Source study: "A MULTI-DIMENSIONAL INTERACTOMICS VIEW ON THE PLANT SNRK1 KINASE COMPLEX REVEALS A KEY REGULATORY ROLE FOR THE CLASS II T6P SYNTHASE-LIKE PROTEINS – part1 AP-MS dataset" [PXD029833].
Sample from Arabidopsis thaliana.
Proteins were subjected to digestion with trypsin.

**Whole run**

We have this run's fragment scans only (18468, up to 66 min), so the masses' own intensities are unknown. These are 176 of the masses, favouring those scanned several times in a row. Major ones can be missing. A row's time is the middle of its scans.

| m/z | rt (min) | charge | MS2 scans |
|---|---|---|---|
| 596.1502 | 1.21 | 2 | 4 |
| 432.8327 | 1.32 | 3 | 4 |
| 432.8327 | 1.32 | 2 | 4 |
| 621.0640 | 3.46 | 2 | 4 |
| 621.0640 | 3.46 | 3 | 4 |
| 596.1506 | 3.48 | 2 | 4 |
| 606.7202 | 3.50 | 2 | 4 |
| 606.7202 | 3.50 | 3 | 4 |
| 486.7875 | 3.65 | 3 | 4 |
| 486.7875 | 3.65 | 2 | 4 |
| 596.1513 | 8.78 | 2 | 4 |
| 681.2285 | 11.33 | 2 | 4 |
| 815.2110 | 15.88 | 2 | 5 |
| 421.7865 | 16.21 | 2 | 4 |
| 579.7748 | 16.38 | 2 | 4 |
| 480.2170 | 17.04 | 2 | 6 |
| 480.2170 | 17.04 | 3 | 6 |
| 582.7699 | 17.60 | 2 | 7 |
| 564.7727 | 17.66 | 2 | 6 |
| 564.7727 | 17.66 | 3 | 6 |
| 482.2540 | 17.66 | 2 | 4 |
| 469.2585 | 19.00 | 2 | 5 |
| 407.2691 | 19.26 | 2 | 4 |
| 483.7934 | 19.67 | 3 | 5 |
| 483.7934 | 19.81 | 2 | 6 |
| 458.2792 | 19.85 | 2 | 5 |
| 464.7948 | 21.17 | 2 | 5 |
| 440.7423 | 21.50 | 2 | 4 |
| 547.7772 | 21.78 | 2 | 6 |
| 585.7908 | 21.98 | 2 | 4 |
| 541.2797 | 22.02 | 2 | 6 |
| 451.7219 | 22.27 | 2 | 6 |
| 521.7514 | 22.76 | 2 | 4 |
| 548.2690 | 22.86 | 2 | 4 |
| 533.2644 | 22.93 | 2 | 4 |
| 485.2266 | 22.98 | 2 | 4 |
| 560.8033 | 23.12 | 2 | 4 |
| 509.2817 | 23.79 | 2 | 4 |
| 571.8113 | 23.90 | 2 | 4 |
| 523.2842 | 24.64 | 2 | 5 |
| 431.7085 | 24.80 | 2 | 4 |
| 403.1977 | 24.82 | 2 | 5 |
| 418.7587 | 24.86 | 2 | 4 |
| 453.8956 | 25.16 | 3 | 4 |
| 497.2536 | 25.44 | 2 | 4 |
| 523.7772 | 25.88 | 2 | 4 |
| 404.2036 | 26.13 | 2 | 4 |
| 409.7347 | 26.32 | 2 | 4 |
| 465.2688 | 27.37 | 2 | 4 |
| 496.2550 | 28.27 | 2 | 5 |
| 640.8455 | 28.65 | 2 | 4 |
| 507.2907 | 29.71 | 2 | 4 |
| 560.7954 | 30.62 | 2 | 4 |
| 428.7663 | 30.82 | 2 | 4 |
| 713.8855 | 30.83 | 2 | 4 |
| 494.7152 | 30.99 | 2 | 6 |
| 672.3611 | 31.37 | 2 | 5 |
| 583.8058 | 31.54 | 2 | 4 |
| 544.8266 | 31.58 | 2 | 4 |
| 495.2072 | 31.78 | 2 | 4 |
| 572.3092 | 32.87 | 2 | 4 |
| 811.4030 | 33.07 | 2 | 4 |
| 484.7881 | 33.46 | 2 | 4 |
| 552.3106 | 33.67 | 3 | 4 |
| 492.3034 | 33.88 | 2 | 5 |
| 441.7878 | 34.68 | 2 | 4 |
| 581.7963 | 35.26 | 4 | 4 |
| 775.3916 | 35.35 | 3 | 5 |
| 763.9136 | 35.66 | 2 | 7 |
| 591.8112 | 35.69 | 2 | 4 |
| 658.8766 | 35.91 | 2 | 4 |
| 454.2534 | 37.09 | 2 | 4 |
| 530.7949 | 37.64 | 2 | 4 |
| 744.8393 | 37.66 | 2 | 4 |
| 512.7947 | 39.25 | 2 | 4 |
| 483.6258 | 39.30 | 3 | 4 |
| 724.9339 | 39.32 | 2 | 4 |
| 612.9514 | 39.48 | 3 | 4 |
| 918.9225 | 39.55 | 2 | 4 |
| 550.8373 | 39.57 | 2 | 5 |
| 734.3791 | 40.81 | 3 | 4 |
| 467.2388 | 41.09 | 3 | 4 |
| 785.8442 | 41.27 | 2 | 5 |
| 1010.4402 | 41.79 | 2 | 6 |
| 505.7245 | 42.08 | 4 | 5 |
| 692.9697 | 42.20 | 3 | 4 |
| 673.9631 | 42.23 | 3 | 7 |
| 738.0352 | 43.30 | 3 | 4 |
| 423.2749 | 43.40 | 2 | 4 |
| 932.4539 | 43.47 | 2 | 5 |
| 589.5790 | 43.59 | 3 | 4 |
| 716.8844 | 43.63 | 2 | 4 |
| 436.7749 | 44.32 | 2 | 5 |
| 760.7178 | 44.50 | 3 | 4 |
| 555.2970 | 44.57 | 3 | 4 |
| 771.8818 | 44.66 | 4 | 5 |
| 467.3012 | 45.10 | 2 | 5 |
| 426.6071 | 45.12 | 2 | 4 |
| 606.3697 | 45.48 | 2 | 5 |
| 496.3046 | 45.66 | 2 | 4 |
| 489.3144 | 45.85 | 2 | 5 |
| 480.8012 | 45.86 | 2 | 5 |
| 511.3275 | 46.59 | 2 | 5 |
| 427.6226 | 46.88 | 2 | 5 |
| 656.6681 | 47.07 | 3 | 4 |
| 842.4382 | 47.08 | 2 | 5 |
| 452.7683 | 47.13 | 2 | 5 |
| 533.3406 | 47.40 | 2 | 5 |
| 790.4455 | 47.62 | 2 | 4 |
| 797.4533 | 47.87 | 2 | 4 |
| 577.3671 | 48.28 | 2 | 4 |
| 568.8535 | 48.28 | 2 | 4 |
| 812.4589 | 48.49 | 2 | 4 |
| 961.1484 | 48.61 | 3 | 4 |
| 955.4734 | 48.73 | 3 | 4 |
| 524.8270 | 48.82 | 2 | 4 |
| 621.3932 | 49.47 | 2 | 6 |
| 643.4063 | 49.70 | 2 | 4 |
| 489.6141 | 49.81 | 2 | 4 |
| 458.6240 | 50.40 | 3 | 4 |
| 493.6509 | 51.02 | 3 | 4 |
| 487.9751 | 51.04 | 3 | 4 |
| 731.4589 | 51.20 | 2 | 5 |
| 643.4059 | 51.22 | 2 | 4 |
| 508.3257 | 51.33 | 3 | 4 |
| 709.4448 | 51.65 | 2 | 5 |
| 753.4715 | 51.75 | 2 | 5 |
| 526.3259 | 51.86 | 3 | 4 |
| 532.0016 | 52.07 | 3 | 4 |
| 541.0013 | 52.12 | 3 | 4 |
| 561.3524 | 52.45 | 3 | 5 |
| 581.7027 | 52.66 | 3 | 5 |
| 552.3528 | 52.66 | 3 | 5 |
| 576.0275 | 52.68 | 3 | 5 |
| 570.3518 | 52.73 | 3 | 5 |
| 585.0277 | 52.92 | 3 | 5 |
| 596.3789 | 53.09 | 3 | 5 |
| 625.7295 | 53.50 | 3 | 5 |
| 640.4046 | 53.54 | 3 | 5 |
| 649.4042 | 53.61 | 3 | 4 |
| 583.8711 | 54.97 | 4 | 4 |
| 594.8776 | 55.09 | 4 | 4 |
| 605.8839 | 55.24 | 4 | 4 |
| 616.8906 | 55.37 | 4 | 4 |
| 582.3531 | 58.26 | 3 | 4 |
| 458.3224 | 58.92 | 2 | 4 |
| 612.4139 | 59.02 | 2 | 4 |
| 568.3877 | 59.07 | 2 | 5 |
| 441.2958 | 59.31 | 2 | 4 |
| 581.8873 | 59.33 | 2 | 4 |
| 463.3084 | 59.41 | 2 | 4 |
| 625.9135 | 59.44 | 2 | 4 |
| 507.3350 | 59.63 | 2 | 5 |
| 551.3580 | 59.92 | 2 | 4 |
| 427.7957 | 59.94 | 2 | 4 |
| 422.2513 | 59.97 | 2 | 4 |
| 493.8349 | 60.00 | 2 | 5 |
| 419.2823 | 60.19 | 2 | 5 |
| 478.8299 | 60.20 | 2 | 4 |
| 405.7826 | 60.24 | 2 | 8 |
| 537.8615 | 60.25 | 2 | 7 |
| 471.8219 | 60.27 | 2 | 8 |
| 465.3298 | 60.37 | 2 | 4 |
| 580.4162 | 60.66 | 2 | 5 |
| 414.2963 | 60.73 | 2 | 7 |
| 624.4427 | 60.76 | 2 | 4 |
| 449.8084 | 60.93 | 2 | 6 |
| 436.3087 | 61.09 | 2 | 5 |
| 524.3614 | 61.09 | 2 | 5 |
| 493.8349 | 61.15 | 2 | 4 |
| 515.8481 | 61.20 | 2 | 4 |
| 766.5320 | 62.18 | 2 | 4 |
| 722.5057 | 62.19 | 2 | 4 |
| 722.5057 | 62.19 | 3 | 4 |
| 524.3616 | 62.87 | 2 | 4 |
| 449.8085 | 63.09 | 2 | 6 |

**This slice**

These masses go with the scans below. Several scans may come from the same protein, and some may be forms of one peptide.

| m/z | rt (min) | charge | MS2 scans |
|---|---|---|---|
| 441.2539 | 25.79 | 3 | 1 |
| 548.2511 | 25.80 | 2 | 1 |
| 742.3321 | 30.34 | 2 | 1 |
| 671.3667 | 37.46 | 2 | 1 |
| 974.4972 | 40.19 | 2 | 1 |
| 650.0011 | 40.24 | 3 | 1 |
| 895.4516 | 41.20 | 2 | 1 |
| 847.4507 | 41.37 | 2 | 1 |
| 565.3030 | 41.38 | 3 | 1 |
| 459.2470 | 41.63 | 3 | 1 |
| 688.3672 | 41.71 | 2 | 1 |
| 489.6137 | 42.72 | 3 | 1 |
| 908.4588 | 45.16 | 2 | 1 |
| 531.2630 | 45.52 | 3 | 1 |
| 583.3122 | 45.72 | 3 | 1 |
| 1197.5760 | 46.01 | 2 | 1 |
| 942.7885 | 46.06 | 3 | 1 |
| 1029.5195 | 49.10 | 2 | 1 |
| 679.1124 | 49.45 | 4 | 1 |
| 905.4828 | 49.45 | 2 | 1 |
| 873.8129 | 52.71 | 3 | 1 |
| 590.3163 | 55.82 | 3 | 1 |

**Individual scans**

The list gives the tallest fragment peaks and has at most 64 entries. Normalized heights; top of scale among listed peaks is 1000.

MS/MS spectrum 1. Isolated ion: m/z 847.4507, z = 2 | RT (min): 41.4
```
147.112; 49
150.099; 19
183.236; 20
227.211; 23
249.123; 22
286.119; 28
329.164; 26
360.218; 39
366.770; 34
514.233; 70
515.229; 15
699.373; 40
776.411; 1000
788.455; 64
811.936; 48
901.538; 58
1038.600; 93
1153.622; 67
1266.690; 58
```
Suggested sequence: AAPGMLDHIVVETGGVK 99%
Matched peaks:
mz,ion
147.112,y1
286.119,internal PGM
360.218,y4
514.233,internal PGMLD
699.373,y13^2
776.411,y15^2
788.455,y8
811.936,y16^2
901.538,y9
1038.600,y10
1153.622,y11
1266.690,y12

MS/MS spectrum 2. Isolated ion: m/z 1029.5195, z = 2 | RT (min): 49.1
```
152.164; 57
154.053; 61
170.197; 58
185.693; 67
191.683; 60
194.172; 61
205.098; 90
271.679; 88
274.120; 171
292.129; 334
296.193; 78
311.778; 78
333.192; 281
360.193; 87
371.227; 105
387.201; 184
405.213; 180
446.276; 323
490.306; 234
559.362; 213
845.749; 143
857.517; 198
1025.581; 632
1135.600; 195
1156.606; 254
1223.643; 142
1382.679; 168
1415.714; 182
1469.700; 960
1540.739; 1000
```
Suggested sequence: FGSLLASC(+57.02)SYDGQIILWK 99%
Matched peaks:
mz,ion
205.098,b2
274.120,b3-H2O
292.129,b3
333.192,y2
371.227,internal GSLL
387.201,b4-H2O
405.213,b4
446.276,y3
559.362,y4
857.517,y7
1135.600,y9
1382.679,y11
1469.700,y12
1540.739,y13

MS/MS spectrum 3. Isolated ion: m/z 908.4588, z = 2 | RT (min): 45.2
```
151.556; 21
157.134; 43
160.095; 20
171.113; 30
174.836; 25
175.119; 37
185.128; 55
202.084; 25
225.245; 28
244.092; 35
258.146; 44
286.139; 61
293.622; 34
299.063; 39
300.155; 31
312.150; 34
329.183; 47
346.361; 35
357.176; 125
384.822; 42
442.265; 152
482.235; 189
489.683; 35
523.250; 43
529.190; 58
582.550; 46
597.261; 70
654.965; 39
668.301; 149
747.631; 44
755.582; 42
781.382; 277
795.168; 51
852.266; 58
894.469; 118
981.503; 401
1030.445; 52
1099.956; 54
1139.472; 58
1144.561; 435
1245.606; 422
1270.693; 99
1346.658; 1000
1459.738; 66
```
Suggested sequence: LADGITTYSIIADSYGR 99%
Matched peaks:
mz,ion
157.134,a2
171.113,internal GI
175.119,y1
185.128,b2
244.092,internal ADG
286.139,internal DGI
300.155,b3
329.183,a4
357.176,b4
482.235,y4
597.261,y5
668.301,y6
781.382,y7
894.469,y8
981.503,y9
1144.561,y10
1245.606,y11
1346.658,y12
1459.738,y13

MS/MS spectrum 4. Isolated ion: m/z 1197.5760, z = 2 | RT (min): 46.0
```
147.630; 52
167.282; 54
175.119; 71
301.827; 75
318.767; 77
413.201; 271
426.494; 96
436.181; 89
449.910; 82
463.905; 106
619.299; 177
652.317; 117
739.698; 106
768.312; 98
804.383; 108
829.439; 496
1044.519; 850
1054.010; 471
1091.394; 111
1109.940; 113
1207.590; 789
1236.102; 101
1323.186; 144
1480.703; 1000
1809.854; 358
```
Suggested sequence: ESAPSLDTIC(+57.02)LYGGTPIGQQMR 90%
Matched peaks:
mz,ion
175.119,y1
413.201,internal PSLD
619.299,y5
652.317,y12-NH3^2
829.439,y7
1044.519,y10
1054.010,y19^2
1207.590,y11
1480.703,y13
1809.854,y16

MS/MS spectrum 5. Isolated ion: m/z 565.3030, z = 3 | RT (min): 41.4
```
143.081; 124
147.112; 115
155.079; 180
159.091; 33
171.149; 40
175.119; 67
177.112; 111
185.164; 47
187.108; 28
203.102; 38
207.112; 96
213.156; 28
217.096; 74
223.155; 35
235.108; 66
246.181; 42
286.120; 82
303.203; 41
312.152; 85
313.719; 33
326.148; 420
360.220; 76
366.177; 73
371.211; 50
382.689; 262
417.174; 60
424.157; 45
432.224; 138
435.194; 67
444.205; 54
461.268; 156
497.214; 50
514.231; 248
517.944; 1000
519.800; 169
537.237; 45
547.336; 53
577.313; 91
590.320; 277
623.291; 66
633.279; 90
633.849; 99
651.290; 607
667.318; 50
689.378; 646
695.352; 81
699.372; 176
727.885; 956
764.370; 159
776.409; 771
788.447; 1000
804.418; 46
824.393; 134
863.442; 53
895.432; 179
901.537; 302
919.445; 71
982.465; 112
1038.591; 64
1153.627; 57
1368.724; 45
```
The same neutral mass as scan 1, at another charge and at about the same time. Shared peaks include that scan's y1, y4, y8, y9, y10, y11, y13^2 and y15^2.
Suggested sequence: AAPGMLDHIVVETGGVK 99%
Matched peaks:
mz,ion
143.081,b2
147.112,y1
155.079,internal PG
246.181,y2
286.120,internal PGM
303.203,y3
360.220,y4
366.177,internal LDH
461.268,y5
497.214,internal MLDH
514.231,internal PGMLD
517.944,y15^3
519.800,y10^2
577.313,y11^2
590.320,y6
633.849,y12^2
651.290,internal PGMLDH
689.378,y7
699.372,y13^2
727.885,y14^2
776.409,y15^2
788.447,y8
901.537,y9
1038.591,y10
1153.627,y11

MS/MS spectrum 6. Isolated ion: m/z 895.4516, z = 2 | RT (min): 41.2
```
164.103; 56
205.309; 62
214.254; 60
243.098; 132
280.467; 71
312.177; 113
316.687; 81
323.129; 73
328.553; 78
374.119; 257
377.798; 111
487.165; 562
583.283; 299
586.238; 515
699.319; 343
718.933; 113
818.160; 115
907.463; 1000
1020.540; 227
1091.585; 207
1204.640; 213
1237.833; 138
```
Suggested sequence: (+42.01)-AEEDVIAIPVQPSDHK 90%
Matched peaks:
mz,ion
243.098,b2
374.119,internal EED
487.165,b4
583.283,y5
586.238,b5
699.319,b6
907.463,y8
1020.540,y9
1091.585,y10

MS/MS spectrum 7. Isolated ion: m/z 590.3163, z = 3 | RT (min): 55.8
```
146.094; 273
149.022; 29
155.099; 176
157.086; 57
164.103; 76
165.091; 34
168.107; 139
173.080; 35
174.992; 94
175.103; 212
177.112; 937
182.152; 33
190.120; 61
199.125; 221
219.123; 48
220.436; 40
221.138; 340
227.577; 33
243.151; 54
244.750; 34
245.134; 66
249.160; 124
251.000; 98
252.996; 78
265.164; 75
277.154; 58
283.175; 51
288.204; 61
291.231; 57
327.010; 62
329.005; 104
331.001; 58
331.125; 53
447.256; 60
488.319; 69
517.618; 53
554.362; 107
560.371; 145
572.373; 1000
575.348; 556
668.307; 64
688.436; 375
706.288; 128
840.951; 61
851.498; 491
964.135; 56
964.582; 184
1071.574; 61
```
Suggested sequence: TNDMMLVIYLSSLIR 99%
Matched peaks:
mz,ion
288.204,y2
331.125,b3
488.319,y4
575.348,y5
688.436,y6
706.288,b6
851.498,y7
964.582,y8

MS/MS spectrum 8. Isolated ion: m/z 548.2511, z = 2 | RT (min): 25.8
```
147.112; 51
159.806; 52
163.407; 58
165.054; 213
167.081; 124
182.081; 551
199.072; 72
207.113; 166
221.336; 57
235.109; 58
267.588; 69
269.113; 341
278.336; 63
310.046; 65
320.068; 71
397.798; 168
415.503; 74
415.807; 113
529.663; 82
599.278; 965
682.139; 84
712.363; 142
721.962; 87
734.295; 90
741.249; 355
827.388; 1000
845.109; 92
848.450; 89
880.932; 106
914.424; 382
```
Suggested sequence: RPETDIDSY 99%
Matched peaks:
mz,ion
182.081,y1
269.113,y2
599.278,b5
712.363,b6
827.388,b7
914.424,b8

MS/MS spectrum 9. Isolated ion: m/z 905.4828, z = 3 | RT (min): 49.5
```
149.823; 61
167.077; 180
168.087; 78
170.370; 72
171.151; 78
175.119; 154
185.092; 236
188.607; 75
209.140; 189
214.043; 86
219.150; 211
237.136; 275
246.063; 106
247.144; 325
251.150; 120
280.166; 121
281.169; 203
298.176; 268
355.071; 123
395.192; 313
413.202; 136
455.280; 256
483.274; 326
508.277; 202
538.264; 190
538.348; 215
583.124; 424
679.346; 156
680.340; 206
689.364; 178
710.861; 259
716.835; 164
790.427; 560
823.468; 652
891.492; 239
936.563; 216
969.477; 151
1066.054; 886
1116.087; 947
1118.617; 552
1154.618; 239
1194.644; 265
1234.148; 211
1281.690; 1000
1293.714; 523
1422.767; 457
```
Suggested sequence: VFVHVSTEIAAHEVEEIGVEHLLR via the M+1 peak 90%
Matched peaks:
mz,ion
175.119,y1
219.150,a2
247.144,b2
455.280,a4
483.274,b4
538.348,y4
710.861,b13^2
823.468,y7
936.563,y8
1116.087,y20^2
1154.618,b11
1194.644,y10
1234.148,y22^2
1293.714,y11
1422.767,y12

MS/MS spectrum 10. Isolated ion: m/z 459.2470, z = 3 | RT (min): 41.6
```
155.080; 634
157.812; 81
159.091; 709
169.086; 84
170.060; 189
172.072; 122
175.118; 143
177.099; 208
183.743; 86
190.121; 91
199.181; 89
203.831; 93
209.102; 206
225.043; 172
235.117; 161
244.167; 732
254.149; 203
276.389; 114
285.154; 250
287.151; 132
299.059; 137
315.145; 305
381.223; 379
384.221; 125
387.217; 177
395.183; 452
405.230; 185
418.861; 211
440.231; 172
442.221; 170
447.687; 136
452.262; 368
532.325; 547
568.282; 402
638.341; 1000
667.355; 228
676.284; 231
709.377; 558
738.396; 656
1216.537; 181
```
Suggested sequence: GPVWQVAWAHPK 95%
Matched peaks:
mz,ion
155.080,b2
159.091,imm. W
209.102,internal AH
235.117,internal HP
244.167,y2
254.149,b3
287.151,internal WQ-CO
315.145,internal WQ
381.223,y3
395.183,internal WAH
440.231,b4
452.262,y4
568.282,b5
638.341,y5
667.355,b6
709.377,y6
738.396,b7

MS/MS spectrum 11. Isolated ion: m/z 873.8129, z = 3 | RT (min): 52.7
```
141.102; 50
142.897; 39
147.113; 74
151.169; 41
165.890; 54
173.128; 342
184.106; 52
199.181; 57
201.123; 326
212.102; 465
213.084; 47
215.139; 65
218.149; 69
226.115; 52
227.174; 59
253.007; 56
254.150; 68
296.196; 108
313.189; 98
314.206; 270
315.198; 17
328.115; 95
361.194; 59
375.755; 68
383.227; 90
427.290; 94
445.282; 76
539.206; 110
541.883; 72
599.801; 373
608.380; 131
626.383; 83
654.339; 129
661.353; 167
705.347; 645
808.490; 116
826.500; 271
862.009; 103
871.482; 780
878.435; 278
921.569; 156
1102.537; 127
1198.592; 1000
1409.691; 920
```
Suggested sequence: TVLLSIQALLSAPNPDDPLSENIAK 90%
Matched peaks:
mz,ion
147.113,y1
173.128,a2
184.106,internal PN-CO
199.181,internal LL-CO
201.123,b2
212.102,internal PN
218.149,y2
227.174,internal LL
296.196,b3-H2O
313.189,internal IQA
314.206,b3
328.115,internal PDD
427.290,b4
445.282,y4
539.206,internal PNPDD
599.801,y11^2
661.353,y6
705.347,y13^2
808.490,b8-H2O
826.500,b8
871.482,y8
921.569,b9-H2O
1198.592,y11
1409.691,y13

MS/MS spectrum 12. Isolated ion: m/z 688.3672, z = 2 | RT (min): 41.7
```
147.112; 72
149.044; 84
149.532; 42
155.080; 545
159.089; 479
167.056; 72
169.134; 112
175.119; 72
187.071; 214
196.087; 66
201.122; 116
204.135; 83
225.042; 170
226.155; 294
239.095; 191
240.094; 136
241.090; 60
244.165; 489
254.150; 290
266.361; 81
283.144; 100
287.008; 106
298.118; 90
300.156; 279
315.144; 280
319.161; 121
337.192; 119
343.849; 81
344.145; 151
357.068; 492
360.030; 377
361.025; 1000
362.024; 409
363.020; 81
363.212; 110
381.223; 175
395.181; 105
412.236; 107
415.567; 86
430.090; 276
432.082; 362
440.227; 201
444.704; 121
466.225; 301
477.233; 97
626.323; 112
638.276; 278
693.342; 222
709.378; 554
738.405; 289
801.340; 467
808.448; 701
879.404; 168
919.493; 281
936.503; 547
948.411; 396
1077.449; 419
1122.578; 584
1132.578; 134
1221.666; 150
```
The same neutral mass as scan 10, at another charge and at about the same time. Shared peaks include that scan's b2, b3, b4, b7, y2, y3 and y6.
Suggested sequence: GPVWQVAWAHPK 99%
Matched peaks:
mz,ion
147.112,y1
155.080,b2
226.155,a3
244.165,y2
254.150,b3
363.212,y3-H2O
381.223,y3
395.181,internal WAH
412.236,a4
440.227,b4
709.378,y6
738.405,b7
808.448,y7
919.493,y8-NH3
936.503,y8
1122.578,y9
1132.578,b10
1221.666,y10

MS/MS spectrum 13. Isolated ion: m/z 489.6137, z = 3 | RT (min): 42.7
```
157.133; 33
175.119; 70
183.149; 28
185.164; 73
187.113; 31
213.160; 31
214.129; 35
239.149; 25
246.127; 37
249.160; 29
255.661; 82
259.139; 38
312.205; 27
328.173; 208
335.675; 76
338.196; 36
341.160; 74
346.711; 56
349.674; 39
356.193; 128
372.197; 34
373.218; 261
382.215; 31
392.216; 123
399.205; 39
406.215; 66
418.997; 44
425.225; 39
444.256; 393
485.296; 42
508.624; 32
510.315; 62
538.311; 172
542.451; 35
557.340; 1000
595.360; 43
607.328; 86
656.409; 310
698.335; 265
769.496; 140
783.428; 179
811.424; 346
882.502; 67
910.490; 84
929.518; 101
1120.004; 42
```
Suggested sequence: GRNPLC(+57.02)LVLAPTR 99%
Matched peaks:
mz,ion
175.119,y1
185.164,internal LV-CO
187.113,y3^2
213.160,internal LV
214.129,b2
259.139,y2-NH3
328.173,b3
341.160,b6-NH3^2
349.674,b6^2
356.193,y3-NH3
373.218,y3
406.215,b7^2
425.225,b4
444.256,y4
510.315,a5
538.311,b5
557.340,y5
656.409,y6
698.335,b6
769.496,y7
783.428,a7
811.424,b7
882.502,a8
910.490,b8
929.518,y8

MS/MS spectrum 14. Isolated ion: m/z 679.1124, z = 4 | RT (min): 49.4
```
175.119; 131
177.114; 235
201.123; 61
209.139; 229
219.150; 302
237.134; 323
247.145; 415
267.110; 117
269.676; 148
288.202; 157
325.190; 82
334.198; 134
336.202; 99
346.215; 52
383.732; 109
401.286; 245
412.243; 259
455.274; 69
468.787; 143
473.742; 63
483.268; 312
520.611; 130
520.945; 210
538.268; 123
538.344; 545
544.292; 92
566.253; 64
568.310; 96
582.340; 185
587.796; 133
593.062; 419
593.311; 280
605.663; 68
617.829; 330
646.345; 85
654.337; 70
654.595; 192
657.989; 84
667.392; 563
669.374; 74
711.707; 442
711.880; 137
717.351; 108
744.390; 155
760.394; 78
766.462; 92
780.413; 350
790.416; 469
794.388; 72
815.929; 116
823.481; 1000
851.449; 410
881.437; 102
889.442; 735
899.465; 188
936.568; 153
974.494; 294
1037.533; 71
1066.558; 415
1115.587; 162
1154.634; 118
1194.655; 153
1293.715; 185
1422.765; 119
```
Suggested sequence: VFVHVSTEIAAHEVEEIGVEHLLR 99%
Matched peaks:
mz,ion
175.119,y1
209.139,internal VH-CO
219.150,a2
237.134,internal VH
247.145,b2
267.110,internal HE
269.676,y4^2
288.202,y2
325.190,y5-H2O^2
334.198,y5^2
336.202,internal VHV
346.215,b3
383.732,y6^2
401.286,y3
412.243,y7^2
455.274,a4
468.787,y8^2
483.268,b4
520.611,y13^3
520.945,y13^3 isotope
538.344,y4
544.292,y14^3
582.340,b5
605.663,y16^3
646.345,b12^2
667.392,y5
669.374,b6
711.880,y12^2
744.390,y20^3
760.394,b14^2
766.462,y6
780.413,y13^2
815.929,y14^2
823.481,y7
851.449,y15^2
881.437,b8-H2O
889.442,b16^2
899.465,b8
936.568,y8
974.494,b18^2
1066.558,y19^2
1154.634,b11
1194.655,y10
1293.715,y11
1422.765,y12

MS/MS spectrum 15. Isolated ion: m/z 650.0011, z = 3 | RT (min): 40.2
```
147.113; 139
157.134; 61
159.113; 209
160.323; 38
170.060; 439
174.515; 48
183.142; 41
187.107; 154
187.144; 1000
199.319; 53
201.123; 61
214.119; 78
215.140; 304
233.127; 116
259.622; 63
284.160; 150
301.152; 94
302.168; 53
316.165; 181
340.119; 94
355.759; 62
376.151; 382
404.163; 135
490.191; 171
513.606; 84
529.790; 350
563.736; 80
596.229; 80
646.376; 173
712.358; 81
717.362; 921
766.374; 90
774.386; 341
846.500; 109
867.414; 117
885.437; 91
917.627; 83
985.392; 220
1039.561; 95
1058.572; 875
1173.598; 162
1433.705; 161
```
Suggested sequence: TLSVNPYDPDTVKELEK 99%
Matched peaks:
mz,ion
147.113,y1
159.113,internal SV-CO
187.107,internal SV
187.144,a2
201.123,internal LS
214.119,internal VN
215.140,b2
284.160,b3-H2O
301.152,internal SVN
302.168,b3
376.151,internal PYD
490.191,internal NPYD
529.790,y9^2
646.376,y5
717.362,y12^2
774.386,y13^2
846.500,y7
1058.572,y9
1173.598,y10
1433.705,y12

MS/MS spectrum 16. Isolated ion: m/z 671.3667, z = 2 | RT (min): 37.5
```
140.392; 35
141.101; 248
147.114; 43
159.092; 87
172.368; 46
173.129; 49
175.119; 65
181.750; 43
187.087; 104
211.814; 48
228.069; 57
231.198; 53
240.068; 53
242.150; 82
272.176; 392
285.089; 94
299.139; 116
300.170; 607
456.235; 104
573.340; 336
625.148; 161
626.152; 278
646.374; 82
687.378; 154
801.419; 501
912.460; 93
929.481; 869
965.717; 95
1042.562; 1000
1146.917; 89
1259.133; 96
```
Suggested sequence: IWIQNNPTSIR 99%
Matched peaks:
mz,ion
159.092,imm. W
175.119,y1
242.150,internal IQ
272.176,a2
300.170,b2
456.235,y8-H2O^2
573.340,y5
687.378,y6
801.419,y7
912.460,y8-NH3
929.481,y8
1042.562,y9

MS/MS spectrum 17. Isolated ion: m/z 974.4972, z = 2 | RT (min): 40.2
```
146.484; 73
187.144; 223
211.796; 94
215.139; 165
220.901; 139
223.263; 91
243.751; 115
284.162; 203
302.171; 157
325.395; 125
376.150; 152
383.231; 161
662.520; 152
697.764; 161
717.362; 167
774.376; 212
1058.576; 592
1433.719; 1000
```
The same neutral mass as scan 15, at another charge and at about the same time. The peaks in common include that scan's b2, b3, y9, y12, y12^2 and y13^2.
Suggested sequence: TLSVNPYDPDTVKELEK 90%
Matched peaks:
mz,ion
187.144,a2
215.139,b2
284.162,b3-H2O
302.171,b3
376.150,internal PYD
383.231,b4-H2O
717.362,y12^2
774.376,y13^2
1058.576,y9
1433.719,y12

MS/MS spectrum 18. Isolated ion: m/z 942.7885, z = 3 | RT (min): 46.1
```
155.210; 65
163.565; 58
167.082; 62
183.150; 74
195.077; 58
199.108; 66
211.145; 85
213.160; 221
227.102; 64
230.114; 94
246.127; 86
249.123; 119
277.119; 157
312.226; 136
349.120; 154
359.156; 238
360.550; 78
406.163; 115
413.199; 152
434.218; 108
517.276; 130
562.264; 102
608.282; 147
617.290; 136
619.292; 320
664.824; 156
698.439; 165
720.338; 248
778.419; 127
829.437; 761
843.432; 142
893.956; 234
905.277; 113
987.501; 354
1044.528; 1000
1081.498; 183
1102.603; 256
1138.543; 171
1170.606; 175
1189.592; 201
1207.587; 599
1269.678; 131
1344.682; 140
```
Against scan 4, the neutral mass is about 432.21 Da heavier. Recurring here: scan 4's y5, y7, y10 and y11.
Suggested sequence: EFRESAPSLDTIC(+57.02)LYGGTPIGQQMR 90%
Matched peaks:
mz,ion
183.150,internal PI-CO
199.108,internal TP
211.145,internal PI
249.123,a2
277.119,b2
434.218,y3
562.264,b4
608.282,b11-H2O^2
617.290,b11^2
619.292,y5
664.824,b12-H2O^2
720.338,b6
829.437,y7
987.501,y9
1044.528,y10
1189.592,y11-H2O
1207.587,y11

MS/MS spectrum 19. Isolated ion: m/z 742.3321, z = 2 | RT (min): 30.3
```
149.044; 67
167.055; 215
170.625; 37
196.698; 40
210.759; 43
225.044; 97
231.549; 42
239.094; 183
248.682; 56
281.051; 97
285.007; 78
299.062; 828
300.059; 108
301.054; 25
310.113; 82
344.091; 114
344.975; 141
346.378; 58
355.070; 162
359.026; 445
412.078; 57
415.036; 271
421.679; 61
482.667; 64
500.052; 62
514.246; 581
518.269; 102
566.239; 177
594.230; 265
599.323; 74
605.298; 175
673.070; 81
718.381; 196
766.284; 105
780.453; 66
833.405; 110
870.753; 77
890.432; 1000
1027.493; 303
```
Suggested sequence: C(+39.99)EALHGDISQSQR 70%
Matched peaks:
mz,ion
310.113,internal HGD
344.091,b3
514.246,y9^2
518.269,y4
566.239,a5
594.230,b5
605.298,y5
718.381,y6
766.284,b7
833.405,y7
890.432,y8
1027.493,y9

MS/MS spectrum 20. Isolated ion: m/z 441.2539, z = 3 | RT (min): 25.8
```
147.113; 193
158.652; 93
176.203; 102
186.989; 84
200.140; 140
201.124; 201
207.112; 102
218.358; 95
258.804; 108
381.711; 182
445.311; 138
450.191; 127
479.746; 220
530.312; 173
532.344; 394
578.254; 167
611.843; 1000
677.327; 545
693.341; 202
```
Suggested sequence: VYREELSGLKK 99%
Matched peaks:
mz,ion
147.113,y1
201.124,internal LS
445.311,y4
530.312,y9^2
532.344,y5
578.254,internal YREE
611.843,y10^2
677.327,b5

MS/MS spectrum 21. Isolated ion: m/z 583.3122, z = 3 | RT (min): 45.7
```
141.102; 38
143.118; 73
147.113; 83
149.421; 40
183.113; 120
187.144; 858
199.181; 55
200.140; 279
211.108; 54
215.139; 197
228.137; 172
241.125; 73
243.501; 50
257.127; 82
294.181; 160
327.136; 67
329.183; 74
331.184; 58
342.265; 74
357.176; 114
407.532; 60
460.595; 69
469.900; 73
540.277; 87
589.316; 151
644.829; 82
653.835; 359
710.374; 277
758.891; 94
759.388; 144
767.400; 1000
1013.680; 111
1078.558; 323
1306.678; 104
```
Suggested sequence: TLNLEVEQLREEFK 99%
Matched peaks:
mz,ion
147.113,y1
187.144,a2
200.140,internal LN-CO
215.139,b2
228.137,internal LN
294.181,y2
329.183,b3
357.176,internal NLE
589.316,y9^2
644.829,y10-H2O^2
653.835,y10^2
710.374,y11^2
758.891,y12-NH3^2
759.388,y12-NH3^2 isotope
767.400,y12^2
1078.558,y8
1306.678,y10

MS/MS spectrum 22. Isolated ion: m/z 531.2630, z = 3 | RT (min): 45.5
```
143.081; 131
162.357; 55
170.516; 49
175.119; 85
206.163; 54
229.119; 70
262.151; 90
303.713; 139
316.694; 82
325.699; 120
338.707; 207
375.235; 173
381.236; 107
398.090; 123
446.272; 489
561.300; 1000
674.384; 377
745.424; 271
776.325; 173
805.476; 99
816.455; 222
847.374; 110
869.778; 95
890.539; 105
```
Suggested sequence: AAASSQMEAAIDALSR 99%
Matched peaks:
mz,ion
143.081,b2
175.119,y1
229.119,internal ID
262.151,y2
375.235,y3
446.272,y4
561.300,y5
674.384,y6
745.424,y7
776.325,b8
816.455,y8

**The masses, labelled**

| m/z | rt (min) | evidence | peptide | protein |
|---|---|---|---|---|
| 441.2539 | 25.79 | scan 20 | VYREELSGLKK | Uveal autoantigen with coiled-coil/ankyrin (A0A1P8B3W0) |
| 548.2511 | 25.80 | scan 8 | RPETDIDSY | ACR12 |
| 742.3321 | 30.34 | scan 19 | C(+39.99)EALHGDISQSQR (uncertain) | RH53, if the peptide is right |
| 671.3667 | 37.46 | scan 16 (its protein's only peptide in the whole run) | IWIQNNPTSIR | ZOP1 (rests on one peptide) |
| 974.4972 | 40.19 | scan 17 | TLSVNPYDPDTVKELEK | F28J7.13 |
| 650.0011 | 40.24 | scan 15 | TLSVNPYDPDTVKELEK | F28J7.13 |
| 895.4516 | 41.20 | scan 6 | (+42.01)-AEEDVIAIPVQPSDHK | K Homology domain-containing protein (A0A654EQR5) |
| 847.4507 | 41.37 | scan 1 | AAPGMLDHIVVETGGVK | F28J7.13 |
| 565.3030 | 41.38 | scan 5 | AAPGMLDHIVVETGGVK | F28J7.13 |
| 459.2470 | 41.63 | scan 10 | GPVWQVAWAHPK | SEC13A |
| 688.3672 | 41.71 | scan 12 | GPVWQVAWAHPK | SEC13A |
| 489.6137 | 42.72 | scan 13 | GRNPLC(+57.02)LVLAPTR | RH53 |
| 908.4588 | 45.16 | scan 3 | LADGITTYSIIADSYGR | RH53 |
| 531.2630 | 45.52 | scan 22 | AAASSQMEAAIDALSR | F28J7.13 |
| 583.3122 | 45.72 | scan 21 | TLNLEVEQLREEFK | Uveal autoantigen with coiled-coil/ankyrin (A0A1P8B3W0) |
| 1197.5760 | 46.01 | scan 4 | ESAPSLDTIC(+57.02)LYGGTPIGQQMR | RH53 (or a close relative) |
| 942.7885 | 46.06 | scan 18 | EFRESAPSLDTIC(+57.02)LYGGTPIGQQMR | RH53 (or a close relative) |
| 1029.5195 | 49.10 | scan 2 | FGSLLASC(+57.02)SYDGQIILWK | SEC13A |
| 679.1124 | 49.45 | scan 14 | VFVHVSTEIAAHEVEEIGVEHLLR | RPN8A |
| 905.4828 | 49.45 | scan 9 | VFVHVSTEIAAHEVEEIGVEHLLR via the M+1 peak | RPN8A |
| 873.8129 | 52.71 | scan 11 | TVLLSIQALLSAPNPDDPLSENIAK | UBC35 (or a close relative) |
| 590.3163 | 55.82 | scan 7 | TNDMMLVIYLSSLIR | RPN8A (or a close relative) |

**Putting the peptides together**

- Scans 1, 5, 15, 17 and 22: 3 peptides of Ribosome-recycling factor, chloroplastic (F28J7.13, Q9SGJ1). These scans cover residues 90-105, 115-131 and 147-163 of its 284 residues.
- Scans 2, 10 and 12: 2 peptides of Protein transport protein SEC13 homolog A (SEC13A, Q9SRI1). These scans cover residues 57-86 of its 302 residues.
- Scans 3, 4, 13 and 18: 4 peptides of DEAD-box ATP-dependent RNA helicase 53, mitochondrial (RH53, Q9LUW5). These scans cover residues 176-188, 197-221 and 319-335 of its 616 residues. 2 of the peptides could also come from a close relative. Scan 19 may belong here too.
- Scans 7, 9 and 14: 2 peptides of 26S proteasome non-ATPase regulatory subunit 7 homolog A (RPN8A, O24412). These scans cover residues 162-185 and 261-275 of its 308 residues. 1 of the peptides could also come from a close relative.
- Scans 20 and 21: 2 peptides of Uveal autoantigen with coiled-coil/ankyrin (DL3935W, A0A1P8B3W0). These scans cover residues 102-126 of its 180 residues.